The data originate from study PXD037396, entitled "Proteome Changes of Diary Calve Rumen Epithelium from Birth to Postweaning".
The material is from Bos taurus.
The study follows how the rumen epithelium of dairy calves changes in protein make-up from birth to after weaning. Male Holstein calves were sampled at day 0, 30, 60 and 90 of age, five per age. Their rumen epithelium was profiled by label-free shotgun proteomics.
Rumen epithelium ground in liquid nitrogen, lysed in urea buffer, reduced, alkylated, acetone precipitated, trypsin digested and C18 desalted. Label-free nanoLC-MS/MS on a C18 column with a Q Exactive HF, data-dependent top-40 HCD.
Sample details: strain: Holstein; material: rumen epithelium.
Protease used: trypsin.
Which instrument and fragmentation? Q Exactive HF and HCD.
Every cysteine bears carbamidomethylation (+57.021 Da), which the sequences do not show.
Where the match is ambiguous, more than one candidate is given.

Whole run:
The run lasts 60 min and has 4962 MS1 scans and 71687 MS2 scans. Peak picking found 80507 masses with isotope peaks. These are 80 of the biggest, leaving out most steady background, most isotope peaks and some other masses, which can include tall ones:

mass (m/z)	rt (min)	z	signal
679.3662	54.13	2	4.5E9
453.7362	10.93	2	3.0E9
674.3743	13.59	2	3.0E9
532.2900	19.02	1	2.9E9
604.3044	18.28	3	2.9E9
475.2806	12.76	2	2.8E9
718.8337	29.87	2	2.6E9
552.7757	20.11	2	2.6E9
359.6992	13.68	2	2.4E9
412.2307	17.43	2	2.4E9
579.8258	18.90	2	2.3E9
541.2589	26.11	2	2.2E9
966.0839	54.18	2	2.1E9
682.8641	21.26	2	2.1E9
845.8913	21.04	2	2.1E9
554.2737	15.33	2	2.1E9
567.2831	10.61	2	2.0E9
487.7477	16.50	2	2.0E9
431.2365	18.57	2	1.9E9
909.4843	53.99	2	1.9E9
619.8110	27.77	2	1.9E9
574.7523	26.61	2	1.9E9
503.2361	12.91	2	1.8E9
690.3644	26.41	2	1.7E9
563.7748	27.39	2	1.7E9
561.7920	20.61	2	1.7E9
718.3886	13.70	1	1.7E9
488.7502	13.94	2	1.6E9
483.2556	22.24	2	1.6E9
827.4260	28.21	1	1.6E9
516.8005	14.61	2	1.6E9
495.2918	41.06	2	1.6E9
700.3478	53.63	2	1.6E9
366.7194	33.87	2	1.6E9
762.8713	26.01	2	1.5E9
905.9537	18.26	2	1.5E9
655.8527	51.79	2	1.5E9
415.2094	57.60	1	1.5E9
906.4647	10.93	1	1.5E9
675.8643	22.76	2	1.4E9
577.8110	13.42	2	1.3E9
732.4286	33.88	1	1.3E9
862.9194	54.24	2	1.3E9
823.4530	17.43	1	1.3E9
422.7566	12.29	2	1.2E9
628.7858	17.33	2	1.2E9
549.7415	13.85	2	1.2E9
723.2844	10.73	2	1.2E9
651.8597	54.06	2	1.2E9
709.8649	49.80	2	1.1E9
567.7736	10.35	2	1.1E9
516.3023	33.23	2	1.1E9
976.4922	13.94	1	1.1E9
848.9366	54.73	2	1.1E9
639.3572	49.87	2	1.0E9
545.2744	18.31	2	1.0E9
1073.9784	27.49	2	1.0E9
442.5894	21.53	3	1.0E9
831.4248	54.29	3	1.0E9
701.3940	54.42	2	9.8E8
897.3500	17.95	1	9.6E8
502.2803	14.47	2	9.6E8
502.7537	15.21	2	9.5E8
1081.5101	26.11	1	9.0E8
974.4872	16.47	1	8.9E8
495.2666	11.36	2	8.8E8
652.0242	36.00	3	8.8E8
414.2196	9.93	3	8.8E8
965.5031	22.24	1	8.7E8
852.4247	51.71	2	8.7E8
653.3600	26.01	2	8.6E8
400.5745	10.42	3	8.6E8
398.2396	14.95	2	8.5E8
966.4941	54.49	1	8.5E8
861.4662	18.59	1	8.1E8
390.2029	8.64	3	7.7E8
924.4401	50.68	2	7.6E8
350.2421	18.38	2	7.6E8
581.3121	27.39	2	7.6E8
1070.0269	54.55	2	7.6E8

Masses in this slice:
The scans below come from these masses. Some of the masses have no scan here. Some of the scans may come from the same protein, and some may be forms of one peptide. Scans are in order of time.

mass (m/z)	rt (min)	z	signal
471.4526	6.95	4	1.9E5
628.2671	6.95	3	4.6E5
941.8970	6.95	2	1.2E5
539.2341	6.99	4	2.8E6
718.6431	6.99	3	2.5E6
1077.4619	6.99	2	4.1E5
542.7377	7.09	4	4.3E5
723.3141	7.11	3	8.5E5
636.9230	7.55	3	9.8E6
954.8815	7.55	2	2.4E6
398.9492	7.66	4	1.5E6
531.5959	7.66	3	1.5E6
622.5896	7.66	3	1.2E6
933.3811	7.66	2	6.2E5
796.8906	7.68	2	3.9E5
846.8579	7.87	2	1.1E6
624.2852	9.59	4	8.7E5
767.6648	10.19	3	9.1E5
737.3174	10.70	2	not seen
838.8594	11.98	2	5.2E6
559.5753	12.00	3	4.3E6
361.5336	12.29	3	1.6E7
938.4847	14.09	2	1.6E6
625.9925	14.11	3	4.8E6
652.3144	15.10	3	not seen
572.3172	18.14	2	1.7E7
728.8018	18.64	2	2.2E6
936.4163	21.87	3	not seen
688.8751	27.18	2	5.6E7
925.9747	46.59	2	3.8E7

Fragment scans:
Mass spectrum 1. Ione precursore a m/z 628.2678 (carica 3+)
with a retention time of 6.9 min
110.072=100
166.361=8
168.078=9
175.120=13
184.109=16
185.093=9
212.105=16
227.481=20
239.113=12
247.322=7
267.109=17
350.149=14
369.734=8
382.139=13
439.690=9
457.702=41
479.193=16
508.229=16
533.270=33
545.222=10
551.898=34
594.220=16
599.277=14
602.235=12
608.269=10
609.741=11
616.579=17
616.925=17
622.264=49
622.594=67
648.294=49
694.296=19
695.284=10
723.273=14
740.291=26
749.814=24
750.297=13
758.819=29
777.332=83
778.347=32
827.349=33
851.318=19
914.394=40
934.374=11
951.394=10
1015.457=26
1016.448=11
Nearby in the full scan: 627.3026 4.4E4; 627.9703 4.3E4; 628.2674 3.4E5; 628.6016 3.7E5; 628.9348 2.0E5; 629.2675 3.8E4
Identified fragments: 110.072 -> immonium H, 175.120 -> y1+, 212.105 -> b2-H2O+, 239.113 -> internal TH, 267.109 -> internal HE, 350.149 -> b3-NH3+, 382.139 -> internal HED, 457.702 -> y7++, 479.193 -> b4-NH3+, 508.229 -> y8++, 533.270 -> y4+, 545.222 -> b9-NH3++, 551.898 -> y13+++, 594.220 -> b5-NH3+, 609.741 -> b10-NH3++, 622.264 -> p-H2O+++, 622.594 -> p-NH3+++, 648.294 -> y5+, 694.296 -> y11++, 723.273 -> b6-NH3+, 740.291 -> b6+, 749.814 -> y12-H2O++, 750.297 -> y12-NH3++, 758.819 -> y12++, 777.332 -> y6+, 827.349 -> y13++, 851.318 -> b7-NH3+, 914.394 -> y7+, 951.394 -> b8-H2O+, 1015.457 -> y8+
Peptide candidates:
1. QTHEDEQTHEDEQTR [99%]
Protein: Repetin (RPTN, A0A3Q1M4I0)

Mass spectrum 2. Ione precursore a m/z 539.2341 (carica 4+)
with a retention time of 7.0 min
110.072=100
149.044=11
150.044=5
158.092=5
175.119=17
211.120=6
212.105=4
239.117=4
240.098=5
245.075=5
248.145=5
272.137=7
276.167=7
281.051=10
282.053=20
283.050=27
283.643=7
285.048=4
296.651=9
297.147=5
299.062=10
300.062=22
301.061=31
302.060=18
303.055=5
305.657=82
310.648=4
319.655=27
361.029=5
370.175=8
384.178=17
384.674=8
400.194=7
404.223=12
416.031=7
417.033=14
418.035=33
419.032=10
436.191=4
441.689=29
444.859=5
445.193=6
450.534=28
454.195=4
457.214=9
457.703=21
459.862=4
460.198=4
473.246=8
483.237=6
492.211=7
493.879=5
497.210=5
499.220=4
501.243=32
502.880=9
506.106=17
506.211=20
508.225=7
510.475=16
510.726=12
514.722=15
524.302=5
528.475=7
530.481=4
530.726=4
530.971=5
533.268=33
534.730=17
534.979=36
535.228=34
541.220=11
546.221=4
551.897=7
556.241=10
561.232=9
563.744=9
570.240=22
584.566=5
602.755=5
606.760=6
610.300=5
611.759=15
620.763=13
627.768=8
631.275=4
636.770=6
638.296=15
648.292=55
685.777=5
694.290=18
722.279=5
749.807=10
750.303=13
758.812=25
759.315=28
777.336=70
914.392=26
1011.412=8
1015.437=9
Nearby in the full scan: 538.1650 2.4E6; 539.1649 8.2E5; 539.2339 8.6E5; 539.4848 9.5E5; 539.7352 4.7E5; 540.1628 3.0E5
Relative to scan 1, this peptide measures about 271.13 Da heavier. Recurring here: that scan's y6+, y7+, y7++, y8+, y8++, y11++, y12++ and y13+++. Shifted by that mass: that scan's b6+ to 1011.412 (b8+ here).
Identified fragments: 110.072 -> immonium H, 158.092 -> y1-NH3+, 175.119 -> y1+, 245.075 -> internal ED, 272.137 -> b2+, 276.167 -> y2+, 310.648 -> b5-H2O++, 319.655 -> b5++, 384.178 -> b6++, 400.194 -> b3+, 404.223 -> y3+, 441.689 -> b7++, 457.703 -> y7++, 459.862 -> b11+++, 460.198 -> b11+++ M+1, 473.246 -> a4+, 483.237 -> b4-H2O+, 497.210 -> b8-H2O++, 499.220 -> y8-H2O++, 501.243 -> b4+, 502.880 -> b12+++, 506.211 -> b8++, 508.225 -> y8++, 510.475 -> y16++++, 510.726 -> y16++++ M+1, 533.268 -> y4+, 534.730 -> p-H2O++++, 534.979 -> p-NH3++++, 535.228 -> p-NH3++++ M+1, 541.220 -> b13+++, 551.897 -> y13+++, 561.232 -> b9-H2O++, 563.744 -> y9-NH3++, 570.240 -> b9++, 611.759 -> b10-H2O++, 620.763 -> b10++, 627.768 -> y10-H2O++, 631.275 -> y5-NH3+, 636.770 -> y10++, 638.296 -> b5+, 648.292 -> y5+, 685.777 -> y11-NH3++, 694.290 -> y11++, 749.807 -> y12-H2O++, 750.303 -> y12-H2O++ M+1, 758.812 -> y12++, 759.315 -> y12++ M+1, 777.336 -> y6+, 914.392 -> y7+, 1011.412 -> b8+, 1015.437 -> y8+
Peptide candidates:
1. DRQTHEDEQTHEDEQTR [99%]
Protein: Repetin (RPTN, A0A3Q1M4I0)

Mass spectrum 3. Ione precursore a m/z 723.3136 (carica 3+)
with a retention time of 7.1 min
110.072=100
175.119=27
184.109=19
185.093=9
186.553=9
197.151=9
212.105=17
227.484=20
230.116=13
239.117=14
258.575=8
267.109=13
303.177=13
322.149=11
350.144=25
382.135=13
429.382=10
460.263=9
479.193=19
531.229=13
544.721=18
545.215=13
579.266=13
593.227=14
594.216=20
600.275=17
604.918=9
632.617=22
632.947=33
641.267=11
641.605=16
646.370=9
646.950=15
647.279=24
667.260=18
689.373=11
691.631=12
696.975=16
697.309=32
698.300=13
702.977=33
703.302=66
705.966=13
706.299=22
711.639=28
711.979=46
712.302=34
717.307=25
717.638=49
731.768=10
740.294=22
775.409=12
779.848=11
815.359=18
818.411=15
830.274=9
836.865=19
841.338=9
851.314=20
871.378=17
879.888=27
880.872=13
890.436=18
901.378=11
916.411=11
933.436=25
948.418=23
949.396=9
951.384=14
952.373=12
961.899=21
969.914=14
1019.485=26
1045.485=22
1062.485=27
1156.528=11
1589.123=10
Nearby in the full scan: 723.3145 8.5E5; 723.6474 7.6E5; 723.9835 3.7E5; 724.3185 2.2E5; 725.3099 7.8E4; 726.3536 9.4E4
Against scan 1, the neutral mass is about 285.14 Da heavier. Shared peaks include that scan's b6+ and y1+. Shifted by that mass, divided by the ion's charge: that scan's y4+ to 818.411 (y6+ here), y5+ to 933.436 (y7+ here), y6+ to 1062.485 (y8+ here), y7++ to 600.275 (y9++ here), y11++ to 836.865 (y13++ here).
Identified fragments: 110.072 -> immonium H, 175.119 -> y1+, 212.105 -> b2-H2O+, 230.116 -> b2+, 239.117 -> internal TH, 267.109 -> internal HE, 303.177 -> y2+, 350.144 -> b3-NH3+, 382.135 -> internal HED, 460.263 -> y3+, 479.193 -> b4-NH3+, 544.721 -> b9-H2O++, 545.215 -> b9-NH3++, 593.227 -> b5-H2O+, 594.216 -> b5-NH3+, 600.275 -> y9++, 646.950 -> y15+++, 647.279 -> y15+++ M+1, 667.260 -> b11-NH3++, 689.373 -> y5+, 717.307 -> p-H2O+++, 717.638 -> p-NH3+++, 731.768 -> b12-NH3++, 740.294 -> b6+, 818.411 -> y6+, 836.865 -> y13++, 851.314 -> b7-NH3+, 901.378 -> y14++, 916.411 -> y7-NH3+, 933.436 -> y7+, 951.384 -> b8-H2O+, 952.373 -> b8-NH3+, 969.914 -> y15++, 1062.485 -> y8+
Peptide candidates:
1. QTHEDEQTHEDEQTR[+0.9840]QR [85%]
2. none of these [15%]
Protein: Repetin (RPTN, A0A3Q1M4I0)

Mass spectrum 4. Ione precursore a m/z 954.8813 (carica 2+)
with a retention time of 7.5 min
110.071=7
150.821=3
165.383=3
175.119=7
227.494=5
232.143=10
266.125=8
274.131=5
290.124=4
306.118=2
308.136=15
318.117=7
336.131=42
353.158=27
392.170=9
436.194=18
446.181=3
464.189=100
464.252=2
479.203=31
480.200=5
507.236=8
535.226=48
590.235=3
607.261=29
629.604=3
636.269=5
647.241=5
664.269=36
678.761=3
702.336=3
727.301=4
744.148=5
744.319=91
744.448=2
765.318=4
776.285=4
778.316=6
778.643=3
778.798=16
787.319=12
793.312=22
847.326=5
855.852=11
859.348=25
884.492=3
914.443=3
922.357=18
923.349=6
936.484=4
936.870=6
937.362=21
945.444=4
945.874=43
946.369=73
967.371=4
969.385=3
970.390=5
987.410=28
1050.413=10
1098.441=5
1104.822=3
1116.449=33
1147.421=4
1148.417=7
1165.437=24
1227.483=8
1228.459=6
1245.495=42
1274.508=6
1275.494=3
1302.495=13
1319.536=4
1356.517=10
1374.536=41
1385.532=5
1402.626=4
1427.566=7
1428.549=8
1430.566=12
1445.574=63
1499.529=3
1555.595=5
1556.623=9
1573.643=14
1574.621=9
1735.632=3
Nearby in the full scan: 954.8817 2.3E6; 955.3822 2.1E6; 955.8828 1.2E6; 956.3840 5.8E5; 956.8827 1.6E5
Identified fragments: 110.071 -> immonium H, 175.119 -> y1+, 232.143 -> y2+, 266.125 -> internal HQ, 308.136 -> a3+, 318.117 -> b3-H2O+, 336.131 -> b3+, 353.158 -> internal SHQ, 392.170 -> y3+, 436.194 -> a4+, 446.181 -> b4-H2O+, 464.189 -> b4+, 479.203 -> y4+, 535.226 -> b5+, 590.235 -> y5-NH3+, 607.261 -> y5+, 647.241 -> b6-NH3+, 664.269 -> b6+, 678.761 -> y11-H2O++, 727.301 -> y6-NH3+, 744.319 -> y6+, 765.318 -> a7+, 776.285 -> b7-NH3+, 778.316 -> y13-H2O++, 778.798 -> y13-NH3++, 787.319 -> y13++, 793.312 -> b7+, 847.326 -> y14-NH3++, 855.852 -> y14++, 859.348 -> y7+, 922.357 -> b8+, 945.874 -> p-H2O++, 946.369 -> p-NH3++, 969.385 -> y8-H2O+, 970.390 -> y8-NH3+, 987.410 -> y8+, 1050.413 -> b9+, 1098.441 -> y9-H2O+, 1116.449 -> y9+, 1147.421 -> b10-H2O+, 1148.417 -> b10-NH3+, 1165.437 -> b10+, 1227.483 -> y10-H2O+, 1228.459 -> y10-NH3+, 1245.495 -> y10+, 1274.508 -> a11+, 1302.495 -> b11+, 1356.517 -> y11-H2O+, 1374.536 -> y11+, 1427.566 -> y12-H2O+, 1428.549 -> y12-NH3+, 1430.566 -> b12+, 1445.574 -> y12+, 1556.623 -> y13-NH3+, 1573.643 -> y13+
Peptide candidates:
1. [-17.0265]-QSHQAEEEQDHQSCGR [99%]
Protein: Repetin (RPTN, A0A3Q1M4I0)

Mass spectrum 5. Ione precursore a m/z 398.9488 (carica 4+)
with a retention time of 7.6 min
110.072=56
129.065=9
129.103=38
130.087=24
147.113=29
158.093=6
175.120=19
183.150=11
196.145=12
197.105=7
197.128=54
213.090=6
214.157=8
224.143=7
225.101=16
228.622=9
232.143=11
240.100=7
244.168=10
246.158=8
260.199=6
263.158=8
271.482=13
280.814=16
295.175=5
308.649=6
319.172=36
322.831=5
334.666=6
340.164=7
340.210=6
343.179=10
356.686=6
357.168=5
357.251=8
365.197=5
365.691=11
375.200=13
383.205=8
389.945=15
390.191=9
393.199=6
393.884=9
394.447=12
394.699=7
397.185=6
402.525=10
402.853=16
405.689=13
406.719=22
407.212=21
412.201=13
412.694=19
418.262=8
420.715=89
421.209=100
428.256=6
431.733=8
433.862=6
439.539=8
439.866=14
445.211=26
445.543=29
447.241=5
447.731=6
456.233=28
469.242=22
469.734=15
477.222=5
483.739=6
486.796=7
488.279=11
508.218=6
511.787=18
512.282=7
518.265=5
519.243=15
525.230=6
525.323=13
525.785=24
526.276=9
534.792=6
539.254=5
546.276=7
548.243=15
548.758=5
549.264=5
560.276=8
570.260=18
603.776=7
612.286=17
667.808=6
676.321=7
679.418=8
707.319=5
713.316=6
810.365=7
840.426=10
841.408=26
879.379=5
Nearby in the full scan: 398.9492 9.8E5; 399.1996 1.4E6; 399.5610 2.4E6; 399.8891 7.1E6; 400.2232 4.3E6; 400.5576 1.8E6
Identified fragments: 110.072 -> immonium H, 158.093 -> y1-NH3+, 175.120 -> y1+, 214.157 -> a2+, 224.143 -> b2-H2O+, 228.622 -> y4++, 232.143 -> y2+, 319.172 -> y3+, 322.831 -> y8+++, 383.205 -> b6-H2O++, 394.447 -> p-H2O++++, 394.699 -> p-NH3++++, 405.689 -> y7++, 431.733 -> b7-H2O++, 456.233 -> y4+, 483.739 -> y8++, 539.254 -> y9-H2O++, 560.276 -> b9-H2O++, 603.776 -> y10-NH3++, 612.286 -> y10++, 667.808 -> y11-NH3++, 676.321 -> y11++, 713.316 -> y6+, 810.365 -> y7+
Peptide candidates:
1. QIQQERPPCHSGR [99%]
Protein: Repetin (RPTN, A0A3Q1M4I0)

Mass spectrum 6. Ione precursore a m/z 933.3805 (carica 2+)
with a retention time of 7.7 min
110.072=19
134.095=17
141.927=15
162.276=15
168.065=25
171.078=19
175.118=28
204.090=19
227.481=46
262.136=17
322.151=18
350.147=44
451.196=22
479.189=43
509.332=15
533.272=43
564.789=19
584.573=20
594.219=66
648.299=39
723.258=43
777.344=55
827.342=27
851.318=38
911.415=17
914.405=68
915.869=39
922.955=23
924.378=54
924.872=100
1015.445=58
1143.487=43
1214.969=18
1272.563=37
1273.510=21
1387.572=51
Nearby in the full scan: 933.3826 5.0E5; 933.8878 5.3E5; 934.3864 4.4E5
Against scan 1, the neutral mass is about 17.04 Da lighter. The peaks in common include that scan's y1+, y4+, y5+, y6+, y7+, y8+ and y13++. Shifted by that mass: scan 1's b6+ to 723.258.
Identified fragments: 110.072 -> immonium H, 175.118 -> y1+, 322.151 -> a3+, 350.147 -> b3+, 451.196 -> a4+, 479.189 -> b4+, 533.272 -> y4+, 594.219 -> b5+, 648.299 -> y5+, 723.258 -> b6+, 777.344 -> y6+, 827.342 -> y13++, 851.318 -> b7+, 914.405 -> y7+, 924.378 -> p-H2O++, 924.872 -> p-NH3++, 1015.445 -> y8+, 1143.487 -> y9+, 1272.563 -> y10+, 1387.572 -> y11+
Peptide candidates:
1. [-17.0265]-QTHEDEQTHEDEQTR [99%]
Protein: Repetin (RPTN, A0A3Q1M4I0)

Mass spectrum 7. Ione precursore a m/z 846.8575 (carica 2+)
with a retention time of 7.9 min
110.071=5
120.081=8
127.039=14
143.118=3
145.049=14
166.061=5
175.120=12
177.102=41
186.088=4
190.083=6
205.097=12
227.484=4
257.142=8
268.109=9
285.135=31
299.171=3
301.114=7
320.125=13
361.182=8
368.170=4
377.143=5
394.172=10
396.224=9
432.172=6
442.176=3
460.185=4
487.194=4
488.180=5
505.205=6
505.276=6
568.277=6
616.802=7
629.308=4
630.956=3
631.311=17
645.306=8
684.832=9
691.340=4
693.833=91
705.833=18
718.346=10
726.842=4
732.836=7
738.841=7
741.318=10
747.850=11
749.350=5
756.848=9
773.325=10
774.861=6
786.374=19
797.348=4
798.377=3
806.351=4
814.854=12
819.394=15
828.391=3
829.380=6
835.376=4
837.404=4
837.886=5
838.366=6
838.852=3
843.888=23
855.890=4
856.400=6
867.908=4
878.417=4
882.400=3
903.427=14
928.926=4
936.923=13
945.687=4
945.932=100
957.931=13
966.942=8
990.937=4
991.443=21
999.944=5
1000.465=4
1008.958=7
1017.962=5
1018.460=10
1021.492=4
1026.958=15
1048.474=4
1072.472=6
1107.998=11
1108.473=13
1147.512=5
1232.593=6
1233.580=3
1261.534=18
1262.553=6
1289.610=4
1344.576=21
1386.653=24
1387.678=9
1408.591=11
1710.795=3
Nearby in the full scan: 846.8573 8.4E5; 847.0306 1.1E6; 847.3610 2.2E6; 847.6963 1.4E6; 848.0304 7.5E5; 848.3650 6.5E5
Identified fragments: 110.071 -> immonium H, 120.081 -> immonium F, 175.120 -> y1+, 257.142 -> a2+, 285.135 -> b2+, 432.172 -> b3+, 488.180 -> b8++, 631.311 -> y6+, 718.346 -> y7+, 773.325 -> y14++, 814.854 -> p-CH4SO++, 828.391 -> y8-H2O+, 829.380 -> y8-NH3+, 903.427 -> y9+, 1018.460 -> y10+, 1147.512 -> y11+, 1261.534 -> y12+, 1344.576 -> y13-CH4SO+, 1408.591 -> y13+
Peptide candidates:
1. FHM[+15.9949]NEDGQSPSSQGR [99%]
Protein: Repetin (RPTN, A0A3Q1M4I0)

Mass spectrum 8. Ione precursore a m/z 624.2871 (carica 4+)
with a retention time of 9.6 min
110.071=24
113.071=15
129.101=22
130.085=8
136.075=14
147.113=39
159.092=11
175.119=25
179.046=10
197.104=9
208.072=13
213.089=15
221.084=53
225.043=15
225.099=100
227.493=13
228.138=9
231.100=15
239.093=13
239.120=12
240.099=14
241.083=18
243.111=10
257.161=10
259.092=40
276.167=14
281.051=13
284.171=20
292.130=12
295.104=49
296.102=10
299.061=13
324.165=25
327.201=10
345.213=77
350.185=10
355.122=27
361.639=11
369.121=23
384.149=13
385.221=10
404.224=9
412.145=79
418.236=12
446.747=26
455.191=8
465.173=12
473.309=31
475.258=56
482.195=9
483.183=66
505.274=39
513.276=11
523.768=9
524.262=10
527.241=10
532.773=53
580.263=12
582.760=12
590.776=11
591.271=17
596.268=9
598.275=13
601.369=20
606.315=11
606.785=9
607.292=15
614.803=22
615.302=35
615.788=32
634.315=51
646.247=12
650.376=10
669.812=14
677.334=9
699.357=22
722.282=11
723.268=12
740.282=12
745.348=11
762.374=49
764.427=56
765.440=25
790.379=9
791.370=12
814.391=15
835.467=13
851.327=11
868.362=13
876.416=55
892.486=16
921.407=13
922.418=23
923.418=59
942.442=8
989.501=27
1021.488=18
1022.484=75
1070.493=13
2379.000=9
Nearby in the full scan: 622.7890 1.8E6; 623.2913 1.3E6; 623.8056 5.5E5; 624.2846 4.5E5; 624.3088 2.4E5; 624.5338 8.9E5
Identified fragments: 110.071 -> immonium H, 129.101 -> y1-H2O+, 130.085 -> y1-NH3+, 147.113 -> y1+, 159.092 -> immonium W, 213.089 -> b2-NH3+, 240.099 -> b4-NH3++, 284.171 -> y2+, 350.185 -> y5++, 361.639 -> b6-H2O++, 385.221 -> y3+, 483.183 -> b8-H2O++, 513.276 -> y4+, 527.241 -> y8-NH3++, 590.776 -> y9-H2O++, 591.271 -> y9-NH3++, 699.357 -> y5+, 722.282 -> b6-H2O+, 723.268 -> b6-NH3+, 740.282 -> b6+, 814.391 -> y6+, 851.327 -> b7-NH3+, 942.442 -> y7+, 1070.493 -> y8+
Peptide candidates:
1. QTHEEDQN[+0.9840]RRQQQDWQTHK isolated at M+1 [35%]
2. QTHEEDQNRRQ[+0.9840]QQDWQTHK isolated at M+1 [15%]
3. QTHEEDQNRRQQ[+0.9840]QDWQTHK isolated at M+1 [10%]
4. QTHEEDQ[+0.9840]NRRQQQDWQTHK isolated at M+1 [10%]
5. none of these [30%]
Protein: Repetin (RPTN, A0A3Q1M4I0), if the peptide is right

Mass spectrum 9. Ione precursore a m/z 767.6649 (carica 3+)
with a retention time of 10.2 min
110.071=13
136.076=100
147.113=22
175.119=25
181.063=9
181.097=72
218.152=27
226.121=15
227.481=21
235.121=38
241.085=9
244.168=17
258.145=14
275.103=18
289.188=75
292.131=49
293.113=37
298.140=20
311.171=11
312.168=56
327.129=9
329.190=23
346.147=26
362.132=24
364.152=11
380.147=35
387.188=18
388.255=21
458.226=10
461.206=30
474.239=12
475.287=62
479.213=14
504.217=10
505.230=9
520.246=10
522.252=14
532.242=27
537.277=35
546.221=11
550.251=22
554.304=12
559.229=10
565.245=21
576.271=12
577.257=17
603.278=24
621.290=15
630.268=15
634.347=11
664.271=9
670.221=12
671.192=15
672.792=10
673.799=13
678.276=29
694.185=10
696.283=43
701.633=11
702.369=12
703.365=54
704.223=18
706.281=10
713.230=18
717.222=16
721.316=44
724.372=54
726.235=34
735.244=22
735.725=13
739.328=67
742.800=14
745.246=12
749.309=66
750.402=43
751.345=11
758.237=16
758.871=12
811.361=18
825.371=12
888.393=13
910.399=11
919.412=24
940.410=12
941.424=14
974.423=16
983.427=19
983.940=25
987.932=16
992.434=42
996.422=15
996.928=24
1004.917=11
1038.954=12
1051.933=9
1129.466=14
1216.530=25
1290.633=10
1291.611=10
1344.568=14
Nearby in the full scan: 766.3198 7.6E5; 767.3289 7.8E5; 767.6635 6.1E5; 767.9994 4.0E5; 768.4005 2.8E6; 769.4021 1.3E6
Identified fragments: 110.071 -> immonium H, 136.076 -> immonium Y, 175.119 -> y1+, 275.103 -> b2-NH3+, 292.131 -> b2+, 565.245 -> y10++, 577.257 -> y5+, 664.271 -> y12-NH3++, 672.792 -> y12++, 706.281 -> y6+, 888.393 -> y15-NH3++, 940.410 -> y16++, 974.423 -> y9-H2O+, 992.434 -> y9+, 996.422 -> y17-NH3++, 996.928 -> y17-NH3++ M+1, 1004.917 -> y17++, 1129.466 -> y10+, 1216.530 -> y11+, 1344.568 -> y12+
Peptide candidates:
1. YQESQ[+0.9840]YRQSHGTQEGCANR isolated at M+1 [45%]
2. YQESQYRQ[+0.9840]SHGTQEGCANR isolated at M+1 [25%]
3. none of these [30%]
Protein: Repetin (RPTN, A0A3Q1M4I0), if the peptide is right

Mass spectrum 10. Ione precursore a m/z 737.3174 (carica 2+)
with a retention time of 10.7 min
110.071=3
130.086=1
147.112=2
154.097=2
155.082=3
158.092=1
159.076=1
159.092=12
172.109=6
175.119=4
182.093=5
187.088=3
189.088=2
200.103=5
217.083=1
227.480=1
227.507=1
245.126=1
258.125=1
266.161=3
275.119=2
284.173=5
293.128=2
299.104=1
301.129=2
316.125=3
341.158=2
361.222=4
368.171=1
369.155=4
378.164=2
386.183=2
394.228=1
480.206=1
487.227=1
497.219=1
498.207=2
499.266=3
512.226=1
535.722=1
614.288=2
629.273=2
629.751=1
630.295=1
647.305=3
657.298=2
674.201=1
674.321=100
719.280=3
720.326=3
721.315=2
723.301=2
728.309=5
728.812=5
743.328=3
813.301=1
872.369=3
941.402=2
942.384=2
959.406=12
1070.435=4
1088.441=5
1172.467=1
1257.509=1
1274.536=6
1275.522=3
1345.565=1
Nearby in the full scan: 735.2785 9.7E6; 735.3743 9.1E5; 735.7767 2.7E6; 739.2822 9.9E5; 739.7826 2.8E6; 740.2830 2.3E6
Identified fragments: 110.071 -> immonium H, 130.086 -> y1-NH3+, 147.112 -> y1+, 159.092 -> immonium W, 172.109 -> a2+, 182.093 -> b2-H2O+, 200.103 -> b2+, 266.161 -> y2-H2O+, 284.173 -> y2+, 368.171 -> b3-H2O+, 369.155 -> b3-NH3+, 386.183 -> b3+, 480.206 -> y8++, 497.219 -> b4-H2O+, 499.266 -> y4+, 535.722 -> y9-H2O++, 614.288 -> y5+, 728.309 -> p-H2O++, 728.812 -> p-NH3++, 743.328 -> y6+, 872.369 -> y7+, 941.402 -> y8-H2O+, 942.384 -> y8-NH3+, 959.406 -> y8+, 1070.435 -> y9-H2O+, 1088.441 -> y9+, 1257.509 -> y10-NH3+, 1274.536 -> y10+, 1345.565 -> y11+
Peptide candidates:
1. QAWESEEDSQHK [99%]
Protein: Repetin (RPTN, A0A3Q1M4I0)

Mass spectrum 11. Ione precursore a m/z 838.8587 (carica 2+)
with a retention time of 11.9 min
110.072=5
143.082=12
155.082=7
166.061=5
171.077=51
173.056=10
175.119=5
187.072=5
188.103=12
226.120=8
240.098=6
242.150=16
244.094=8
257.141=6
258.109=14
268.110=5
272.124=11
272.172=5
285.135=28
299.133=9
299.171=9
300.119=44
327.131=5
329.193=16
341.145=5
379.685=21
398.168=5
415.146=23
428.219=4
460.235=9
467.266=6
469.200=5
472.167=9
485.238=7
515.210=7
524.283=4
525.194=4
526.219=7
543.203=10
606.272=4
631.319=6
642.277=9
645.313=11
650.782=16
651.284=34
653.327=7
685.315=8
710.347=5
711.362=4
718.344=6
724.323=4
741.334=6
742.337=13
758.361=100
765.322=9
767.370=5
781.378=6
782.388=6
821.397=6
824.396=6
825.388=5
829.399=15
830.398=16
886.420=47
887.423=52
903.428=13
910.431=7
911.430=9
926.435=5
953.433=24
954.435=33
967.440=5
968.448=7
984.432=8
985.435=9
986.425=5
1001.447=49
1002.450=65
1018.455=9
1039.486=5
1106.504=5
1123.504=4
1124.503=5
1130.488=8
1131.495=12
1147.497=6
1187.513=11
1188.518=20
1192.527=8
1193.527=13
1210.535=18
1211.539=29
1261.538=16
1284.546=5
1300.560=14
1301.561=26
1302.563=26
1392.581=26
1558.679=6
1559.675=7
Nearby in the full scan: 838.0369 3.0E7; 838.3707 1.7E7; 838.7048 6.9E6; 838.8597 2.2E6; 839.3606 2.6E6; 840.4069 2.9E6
Compared with scan 7, the neutral mass is about 16.00 Da lighter. Shared peaks include that scan's b2+, y1+, y6+, y7+, y9+, y10+, y11+ and y12+. Shifted by that mass, divided by the ion's charge: scan 7's y13+ to 1392.581, y14++ to 765.322.
Identified fragments: 110.072 -> immonium H, 175.119 -> y1+, 257.141 -> a2+, 285.135 -> b2+, 398.168 -> b3-H2O+, 631.319 -> y6+, 718.344 -> y7+, 765.322 -> y14++, 903.428 -> y9+, 1018.455 -> y10+, 1147.497 -> y11+, 1261.538 -> y12+, 1392.581 -> y13+
Peptide candidates:
1. FHMNEDGQSPSSQGR [90%]
Protein: Repetin (RPTN, A0A3Q1M4I0)

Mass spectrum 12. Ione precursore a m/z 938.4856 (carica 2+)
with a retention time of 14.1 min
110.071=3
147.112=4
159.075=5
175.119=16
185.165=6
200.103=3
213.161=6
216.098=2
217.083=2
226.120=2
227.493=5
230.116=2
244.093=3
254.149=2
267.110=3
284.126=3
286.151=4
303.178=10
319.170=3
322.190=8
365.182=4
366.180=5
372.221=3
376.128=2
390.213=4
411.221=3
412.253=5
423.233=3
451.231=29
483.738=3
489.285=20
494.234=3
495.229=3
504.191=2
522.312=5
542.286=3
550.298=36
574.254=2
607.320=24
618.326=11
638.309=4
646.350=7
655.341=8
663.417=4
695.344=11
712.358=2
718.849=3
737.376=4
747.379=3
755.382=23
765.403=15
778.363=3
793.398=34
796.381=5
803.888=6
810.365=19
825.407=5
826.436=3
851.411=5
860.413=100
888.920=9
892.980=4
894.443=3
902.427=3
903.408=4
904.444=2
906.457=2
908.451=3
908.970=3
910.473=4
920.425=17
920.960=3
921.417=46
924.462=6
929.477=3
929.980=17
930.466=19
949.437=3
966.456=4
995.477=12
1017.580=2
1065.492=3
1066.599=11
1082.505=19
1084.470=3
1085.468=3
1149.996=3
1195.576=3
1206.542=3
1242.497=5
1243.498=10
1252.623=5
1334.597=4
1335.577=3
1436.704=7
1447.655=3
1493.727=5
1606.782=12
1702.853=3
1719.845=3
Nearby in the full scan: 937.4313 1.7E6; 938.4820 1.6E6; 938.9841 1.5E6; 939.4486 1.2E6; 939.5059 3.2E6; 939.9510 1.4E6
Relative to scan 5, the neutral mass is about 283.19 Da heavier. Recurring here: scan 5's y1+, y3+, y7+ and y8++.
Identified fragments: 110.071 -> immonium H, 175.119 -> y1+, 185.165 -> a2+, 213.161 -> b2+, 319.170 -> y3+, 412.253 -> b4+, 483.738 -> y8++, 810.365 -> y7+, 851.411 -> b15++, 929.477 -> p-H2O++, 929.980 -> p-NH3++, 949.437 -> y8-NH3+, 966.456 -> y8+, 1066.599 -> b9+, 1206.542 -> y10-NH3+, 1334.597 -> y11-NH3+
Peptide candidates:
1. LVAQIQQERPPCHSGR [90%]
Protein: Repetin (RPTN, A0A3Q1M4I0)

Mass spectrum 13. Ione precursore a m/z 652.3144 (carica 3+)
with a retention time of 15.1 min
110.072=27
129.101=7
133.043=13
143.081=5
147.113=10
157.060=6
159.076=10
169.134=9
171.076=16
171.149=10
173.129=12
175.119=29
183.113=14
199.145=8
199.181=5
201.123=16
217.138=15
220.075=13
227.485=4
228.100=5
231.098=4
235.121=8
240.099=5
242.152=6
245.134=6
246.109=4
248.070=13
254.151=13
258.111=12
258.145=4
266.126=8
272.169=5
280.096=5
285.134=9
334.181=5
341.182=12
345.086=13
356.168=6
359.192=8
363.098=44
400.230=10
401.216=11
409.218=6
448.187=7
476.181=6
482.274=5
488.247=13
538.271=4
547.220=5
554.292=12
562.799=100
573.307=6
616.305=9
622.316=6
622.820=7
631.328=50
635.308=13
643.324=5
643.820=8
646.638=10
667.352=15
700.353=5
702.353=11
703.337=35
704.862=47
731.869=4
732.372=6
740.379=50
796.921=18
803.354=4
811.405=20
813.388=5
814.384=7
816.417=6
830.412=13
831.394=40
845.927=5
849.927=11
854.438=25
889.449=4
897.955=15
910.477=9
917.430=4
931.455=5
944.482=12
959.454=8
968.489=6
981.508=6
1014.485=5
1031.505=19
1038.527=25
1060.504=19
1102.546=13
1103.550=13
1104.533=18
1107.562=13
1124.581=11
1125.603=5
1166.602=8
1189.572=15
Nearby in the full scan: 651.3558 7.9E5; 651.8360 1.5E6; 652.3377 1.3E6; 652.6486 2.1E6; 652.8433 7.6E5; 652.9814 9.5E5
Identified fragments: 110.072 -> immonium H, 133.043 -> a1+, 175.119 -> y1+, 220.075 -> a2+, 235.121 -> internal HP, 248.070 -> b2+, 285.134 -> internal FH, 334.181 -> y6-NH3++, 345.086 -> b3-H2O+, 363.098 -> b3+, 400.230 -> y3+, 448.187 -> a4+, 476.181 -> b4+, 547.220 -> b5+, 554.292 -> y10-NH3++, 562.799 -> y10++, 622.316 -> y11-H2O++, 622.820 -> y11-NH3++, 631.328 -> y11++, 646.638 -> p-NH3+++, 704.862 -> y12++, 731.869 -> y13-NH3++, 732.372 -> y13-NH3++ M+1, 740.379 -> y13++, 796.921 -> y14++, 845.927 -> y15-NH3++, 854.438 -> y15++, 889.449 -> y16-NH3++, 897.955 -> y16++, 1107.562 -> y10-NH3+, 1124.581 -> y10+
Peptide candidates:
1. CSDLAFHPTQNAGRPQR [99%]
Protein: Repetin (RPTN, A0A3Q1M4I0)
Looks chimeric with: ISASLQSQSPER/2 at m/z 651.84, with 201.123 -> b2+, 359.192 -> b4+, 401.216 -> y3+, 488.247 -> y4+, 616.305 -> y5+, 703.337 -> y6+, 831.394 -> y7+, 944.482 -> y8+, 1031.505 -> y9+, 1102.546 -> y10+

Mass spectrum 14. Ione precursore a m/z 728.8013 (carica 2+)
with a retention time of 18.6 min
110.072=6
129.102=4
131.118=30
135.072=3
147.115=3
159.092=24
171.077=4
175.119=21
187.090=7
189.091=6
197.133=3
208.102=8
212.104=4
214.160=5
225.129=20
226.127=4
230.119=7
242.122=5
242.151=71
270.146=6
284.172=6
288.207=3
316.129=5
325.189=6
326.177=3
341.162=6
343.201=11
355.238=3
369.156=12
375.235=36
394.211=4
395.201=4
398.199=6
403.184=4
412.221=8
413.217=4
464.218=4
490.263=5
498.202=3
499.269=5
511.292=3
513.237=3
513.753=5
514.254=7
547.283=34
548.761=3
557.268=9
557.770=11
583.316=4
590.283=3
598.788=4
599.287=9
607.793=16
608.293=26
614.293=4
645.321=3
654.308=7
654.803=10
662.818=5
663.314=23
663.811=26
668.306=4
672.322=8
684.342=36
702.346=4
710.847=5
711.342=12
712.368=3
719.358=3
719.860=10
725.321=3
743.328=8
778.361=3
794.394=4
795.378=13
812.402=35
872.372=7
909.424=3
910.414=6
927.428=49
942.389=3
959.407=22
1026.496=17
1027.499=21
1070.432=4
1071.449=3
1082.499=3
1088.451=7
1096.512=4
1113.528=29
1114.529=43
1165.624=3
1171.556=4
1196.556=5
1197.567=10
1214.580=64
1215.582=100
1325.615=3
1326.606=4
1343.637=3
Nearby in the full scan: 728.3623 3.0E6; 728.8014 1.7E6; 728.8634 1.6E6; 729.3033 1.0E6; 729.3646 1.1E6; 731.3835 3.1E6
Against scan 10, this peptide measures about 17.03 Da lighter. Recurring here: that scan's y1+, y2+, y4+, y5+, y6+, y7+, y8+ and y9+. Shifted by that mass: scan 10's b3+ to 369.156.
Identified fragments: 110.072 -> immonium H, 129.102 -> y1-H2O+, 147.115 -> y1+, 159.092 -> immonium W, 284.172 -> y2+, 341.162 -> a3+, 369.156 -> b3+, 395.201 -> y3-NH3+, 498.202 -> b4+, 499.269 -> y4+, 614.293 -> y5+, 725.321 -> y6-H2O+, 743.328 -> y6+, 872.372 -> y7+, 942.389 -> y8-NH3+, 959.407 -> y8+, 1070.432 -> y9-H2O+, 1088.451 -> y9+
Peptide candidates:
1. [-17.0265]-QAWESEEDSQHK [90%]
Protein: Repetin (RPTN, A0A3Q1M4I0)

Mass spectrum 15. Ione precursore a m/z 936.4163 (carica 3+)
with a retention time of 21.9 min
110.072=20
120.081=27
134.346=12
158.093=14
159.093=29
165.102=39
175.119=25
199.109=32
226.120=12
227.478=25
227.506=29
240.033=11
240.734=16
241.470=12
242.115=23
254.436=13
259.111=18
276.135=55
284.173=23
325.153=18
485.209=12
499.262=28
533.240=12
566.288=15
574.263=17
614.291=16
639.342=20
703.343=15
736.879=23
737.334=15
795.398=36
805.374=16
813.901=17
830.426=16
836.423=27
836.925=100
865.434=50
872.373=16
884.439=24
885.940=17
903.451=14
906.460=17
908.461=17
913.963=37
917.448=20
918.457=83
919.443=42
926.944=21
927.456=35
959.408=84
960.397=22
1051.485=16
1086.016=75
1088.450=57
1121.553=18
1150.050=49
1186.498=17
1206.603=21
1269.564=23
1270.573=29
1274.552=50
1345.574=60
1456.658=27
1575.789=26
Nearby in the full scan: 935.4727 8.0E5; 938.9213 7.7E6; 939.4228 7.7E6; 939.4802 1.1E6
Identified fragments: 110.072 -> immonium H, 120.081 -> immonium F, 159.093 -> immonium W, 259.111 -> b2-NH3+, 276.135 -> b2+, 284.173 -> y2+, 499.262 -> y4+, 614.291 -> y5+, 872.373 -> y7+, 959.408 -> y8+, 1088.450 -> y9+, 1345.574 -> y11+
Peptide candidates:
1. FQTREGQQN[+0.9840]SRQAWESEEDSQHK isolated at M+1 [20%]
2. FQTREGQQNSRQ[+0.9840]AWESEEDSQHK isolated at M+1 [20%]
3. FQTREGQQNSRQAWESEEDSQHK isolated at M+2 [15%]
4. FQTREGQQ[+0.9840]NSRQAWESEEDSQHK isolated at M+1 [15%]
5. none of these [30%]
Either deamidation, or the instrument picked a heavier isotope.
Protein: Repetin (RPTN, A0A3Q1M4I0), if the peptide is right

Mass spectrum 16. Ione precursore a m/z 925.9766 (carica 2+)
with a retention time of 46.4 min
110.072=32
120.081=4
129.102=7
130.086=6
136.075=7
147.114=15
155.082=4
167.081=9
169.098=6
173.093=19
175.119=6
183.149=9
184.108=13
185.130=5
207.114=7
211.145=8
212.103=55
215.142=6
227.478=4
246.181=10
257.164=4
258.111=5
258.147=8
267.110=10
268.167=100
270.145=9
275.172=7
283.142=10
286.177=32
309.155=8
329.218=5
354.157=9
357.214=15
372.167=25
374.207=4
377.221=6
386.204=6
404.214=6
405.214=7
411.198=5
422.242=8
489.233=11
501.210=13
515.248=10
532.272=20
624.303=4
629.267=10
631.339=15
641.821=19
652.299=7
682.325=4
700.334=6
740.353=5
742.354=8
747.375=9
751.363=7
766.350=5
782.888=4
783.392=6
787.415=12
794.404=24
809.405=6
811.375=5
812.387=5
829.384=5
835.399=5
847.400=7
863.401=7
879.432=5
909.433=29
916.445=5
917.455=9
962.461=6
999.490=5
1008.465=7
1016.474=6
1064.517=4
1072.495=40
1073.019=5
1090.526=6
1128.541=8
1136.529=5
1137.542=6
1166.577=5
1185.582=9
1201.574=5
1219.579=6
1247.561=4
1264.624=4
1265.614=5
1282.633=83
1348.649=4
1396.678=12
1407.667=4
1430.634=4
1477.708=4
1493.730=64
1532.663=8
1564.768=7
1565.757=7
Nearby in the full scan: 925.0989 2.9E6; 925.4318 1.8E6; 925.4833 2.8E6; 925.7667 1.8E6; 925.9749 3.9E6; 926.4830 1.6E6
Identified fragments: 129.102 -> y1-H2O+, 130.086 -> y1-NH3+, 136.075 -> immonium Y, 147.114 -> y1+, 155.082 -> b2-H2O+, 169.098 -> internal AP, 173.093 -> b2+, 183.149 -> internal PL-CO, 184.108 -> internal PN-CO, 185.130 -> internal IA, 211.145 -> internal PL, 212.103 -> internal PN, 257.164 -> y2-H2O+, 258.111 -> internal QE, 258.147 -> y2-NH3+, 268.167 -> b3-H2O+, 275.172 -> y2+, 283.142 -> internal APN, 286.177 -> b3+, 309.155 -> internal PNP, 329.218 -> a4+, 357.214 -> b4+, 374.207 -> internal PLY, 386.204 -> y3-H2O+, 404.214 -> y3+, 422.242 -> internal PNPL, 489.233 -> internal PLYD, 515.248 -> y4-NH3+, 532.272 -> y4+, 631.339 -> y5+, 641.821 -> y10++, 652.299 -> internal PLYDY, 700.334 -> internal PNPLYD, 747.375 -> y12++, 751.363 -> internal PLYDYV, 782.888 -> y13++, 783.392 -> y13++ M+1, 794.404 -> y6+, 909.433 -> y7+, 1072.495 -> y8+, 1185.582 -> y9+, 1264.624 -> y10-H2O+, 1265.614 -> y10-NH3+, 1282.633 -> y10+, 1396.678 -> y11+, 1493.730 -> y12+, 1564.768 -> y13+
Peptide candidates:
1. ATIAPNPLYDYVQEQK isolated at M+1 [99%]
Protein: Repetin (RPTN, A0A3Q1M4I0)

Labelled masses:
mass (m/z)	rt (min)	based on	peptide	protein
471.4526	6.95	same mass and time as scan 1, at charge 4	QTHEDEQTHEDEQTR	RPTN
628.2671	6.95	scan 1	QTHEDEQTHEDEQTR	RPTN
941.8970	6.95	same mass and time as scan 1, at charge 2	QTHEDEQTHEDEQTR	RPTN
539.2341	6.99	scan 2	DRQTHEDEQTHEDEQTR	RPTN
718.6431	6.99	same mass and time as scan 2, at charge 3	DRQTHEDEQTHEDEQTR	RPTN
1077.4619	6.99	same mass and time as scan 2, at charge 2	DRQTHEDEQTHEDEQTR	RPTN
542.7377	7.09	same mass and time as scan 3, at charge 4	QTHEDEQTHEDEQTR[+0.9840]QR	RPTN
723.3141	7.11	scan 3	QTHEDEQTHEDEQTR[+0.9840]QR	RPTN
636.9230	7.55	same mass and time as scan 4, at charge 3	[-17.0265]-QSHQAEEEQDHQSCGR	RPTN
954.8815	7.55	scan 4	[-17.0265]-QSHQAEEEQDHQSCGR	RPTN
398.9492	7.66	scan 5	QIQQERPPCHSGR	RPTN
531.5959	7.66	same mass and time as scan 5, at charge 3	QIQQERPPCHSGR	RPTN
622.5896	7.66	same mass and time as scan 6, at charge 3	[-17.0265]-QTHEDEQTHEDEQTR	RPTN
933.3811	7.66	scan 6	[-17.0265]-QTHEDEQTHEDEQTR	RPTN
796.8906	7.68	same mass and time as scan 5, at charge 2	QIQQERPPCHSGR	RPTN
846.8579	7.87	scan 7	FHM[+15.9949]NEDGQSPSSQGR	RPTN
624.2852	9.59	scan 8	QTHEEDQN[+0.9840]RRQQQDWQTHK isolated at M+1 (only a guess)	RPTN, if the peptide is right
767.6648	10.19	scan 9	YQESQ[+0.9840]YRQSHGTQEGCANR isolated at M+1 (only a guess)	RPTN, if the peptide is right
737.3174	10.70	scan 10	QAWESEEDSQHK	RPTN
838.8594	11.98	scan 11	FHMNEDGQSPSSQGR	RPTN
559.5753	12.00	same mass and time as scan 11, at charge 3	FHMNEDGQSPSSQGR	RPTN
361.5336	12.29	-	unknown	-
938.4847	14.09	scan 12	LVAQIQQERPPCHSGR	RPTN
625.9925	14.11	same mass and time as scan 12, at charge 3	LVAQIQQERPPCHSGR	RPTN
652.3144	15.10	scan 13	CSDLAFHPTQNAGRPQR	RPTN
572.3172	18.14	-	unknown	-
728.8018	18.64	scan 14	[-17.0265]-QAWESEEDSQHK	RPTN
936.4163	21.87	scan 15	FQTREGQQN[+0.9840]SRQAWESEEDSQHK isolated at M+1 (only a guess)	RPTN, if the peptide is right
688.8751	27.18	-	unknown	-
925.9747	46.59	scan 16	ATIAPNPLYDYVQEQK isolated at M+1	RPTN

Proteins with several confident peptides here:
- Scans 1, 2, 3, 4, 5, 6, 7, 10, 11, 12, 13, 14 and 16: 10 peptides of Repetin (RPTN, A0A3Q1M4I0). These scans cover residues 833-860, 884-899, 1109-1127, 1175-1206 and 1217-1232 of its 1236 residues. Scans 8, 9 and 15 may belong here too.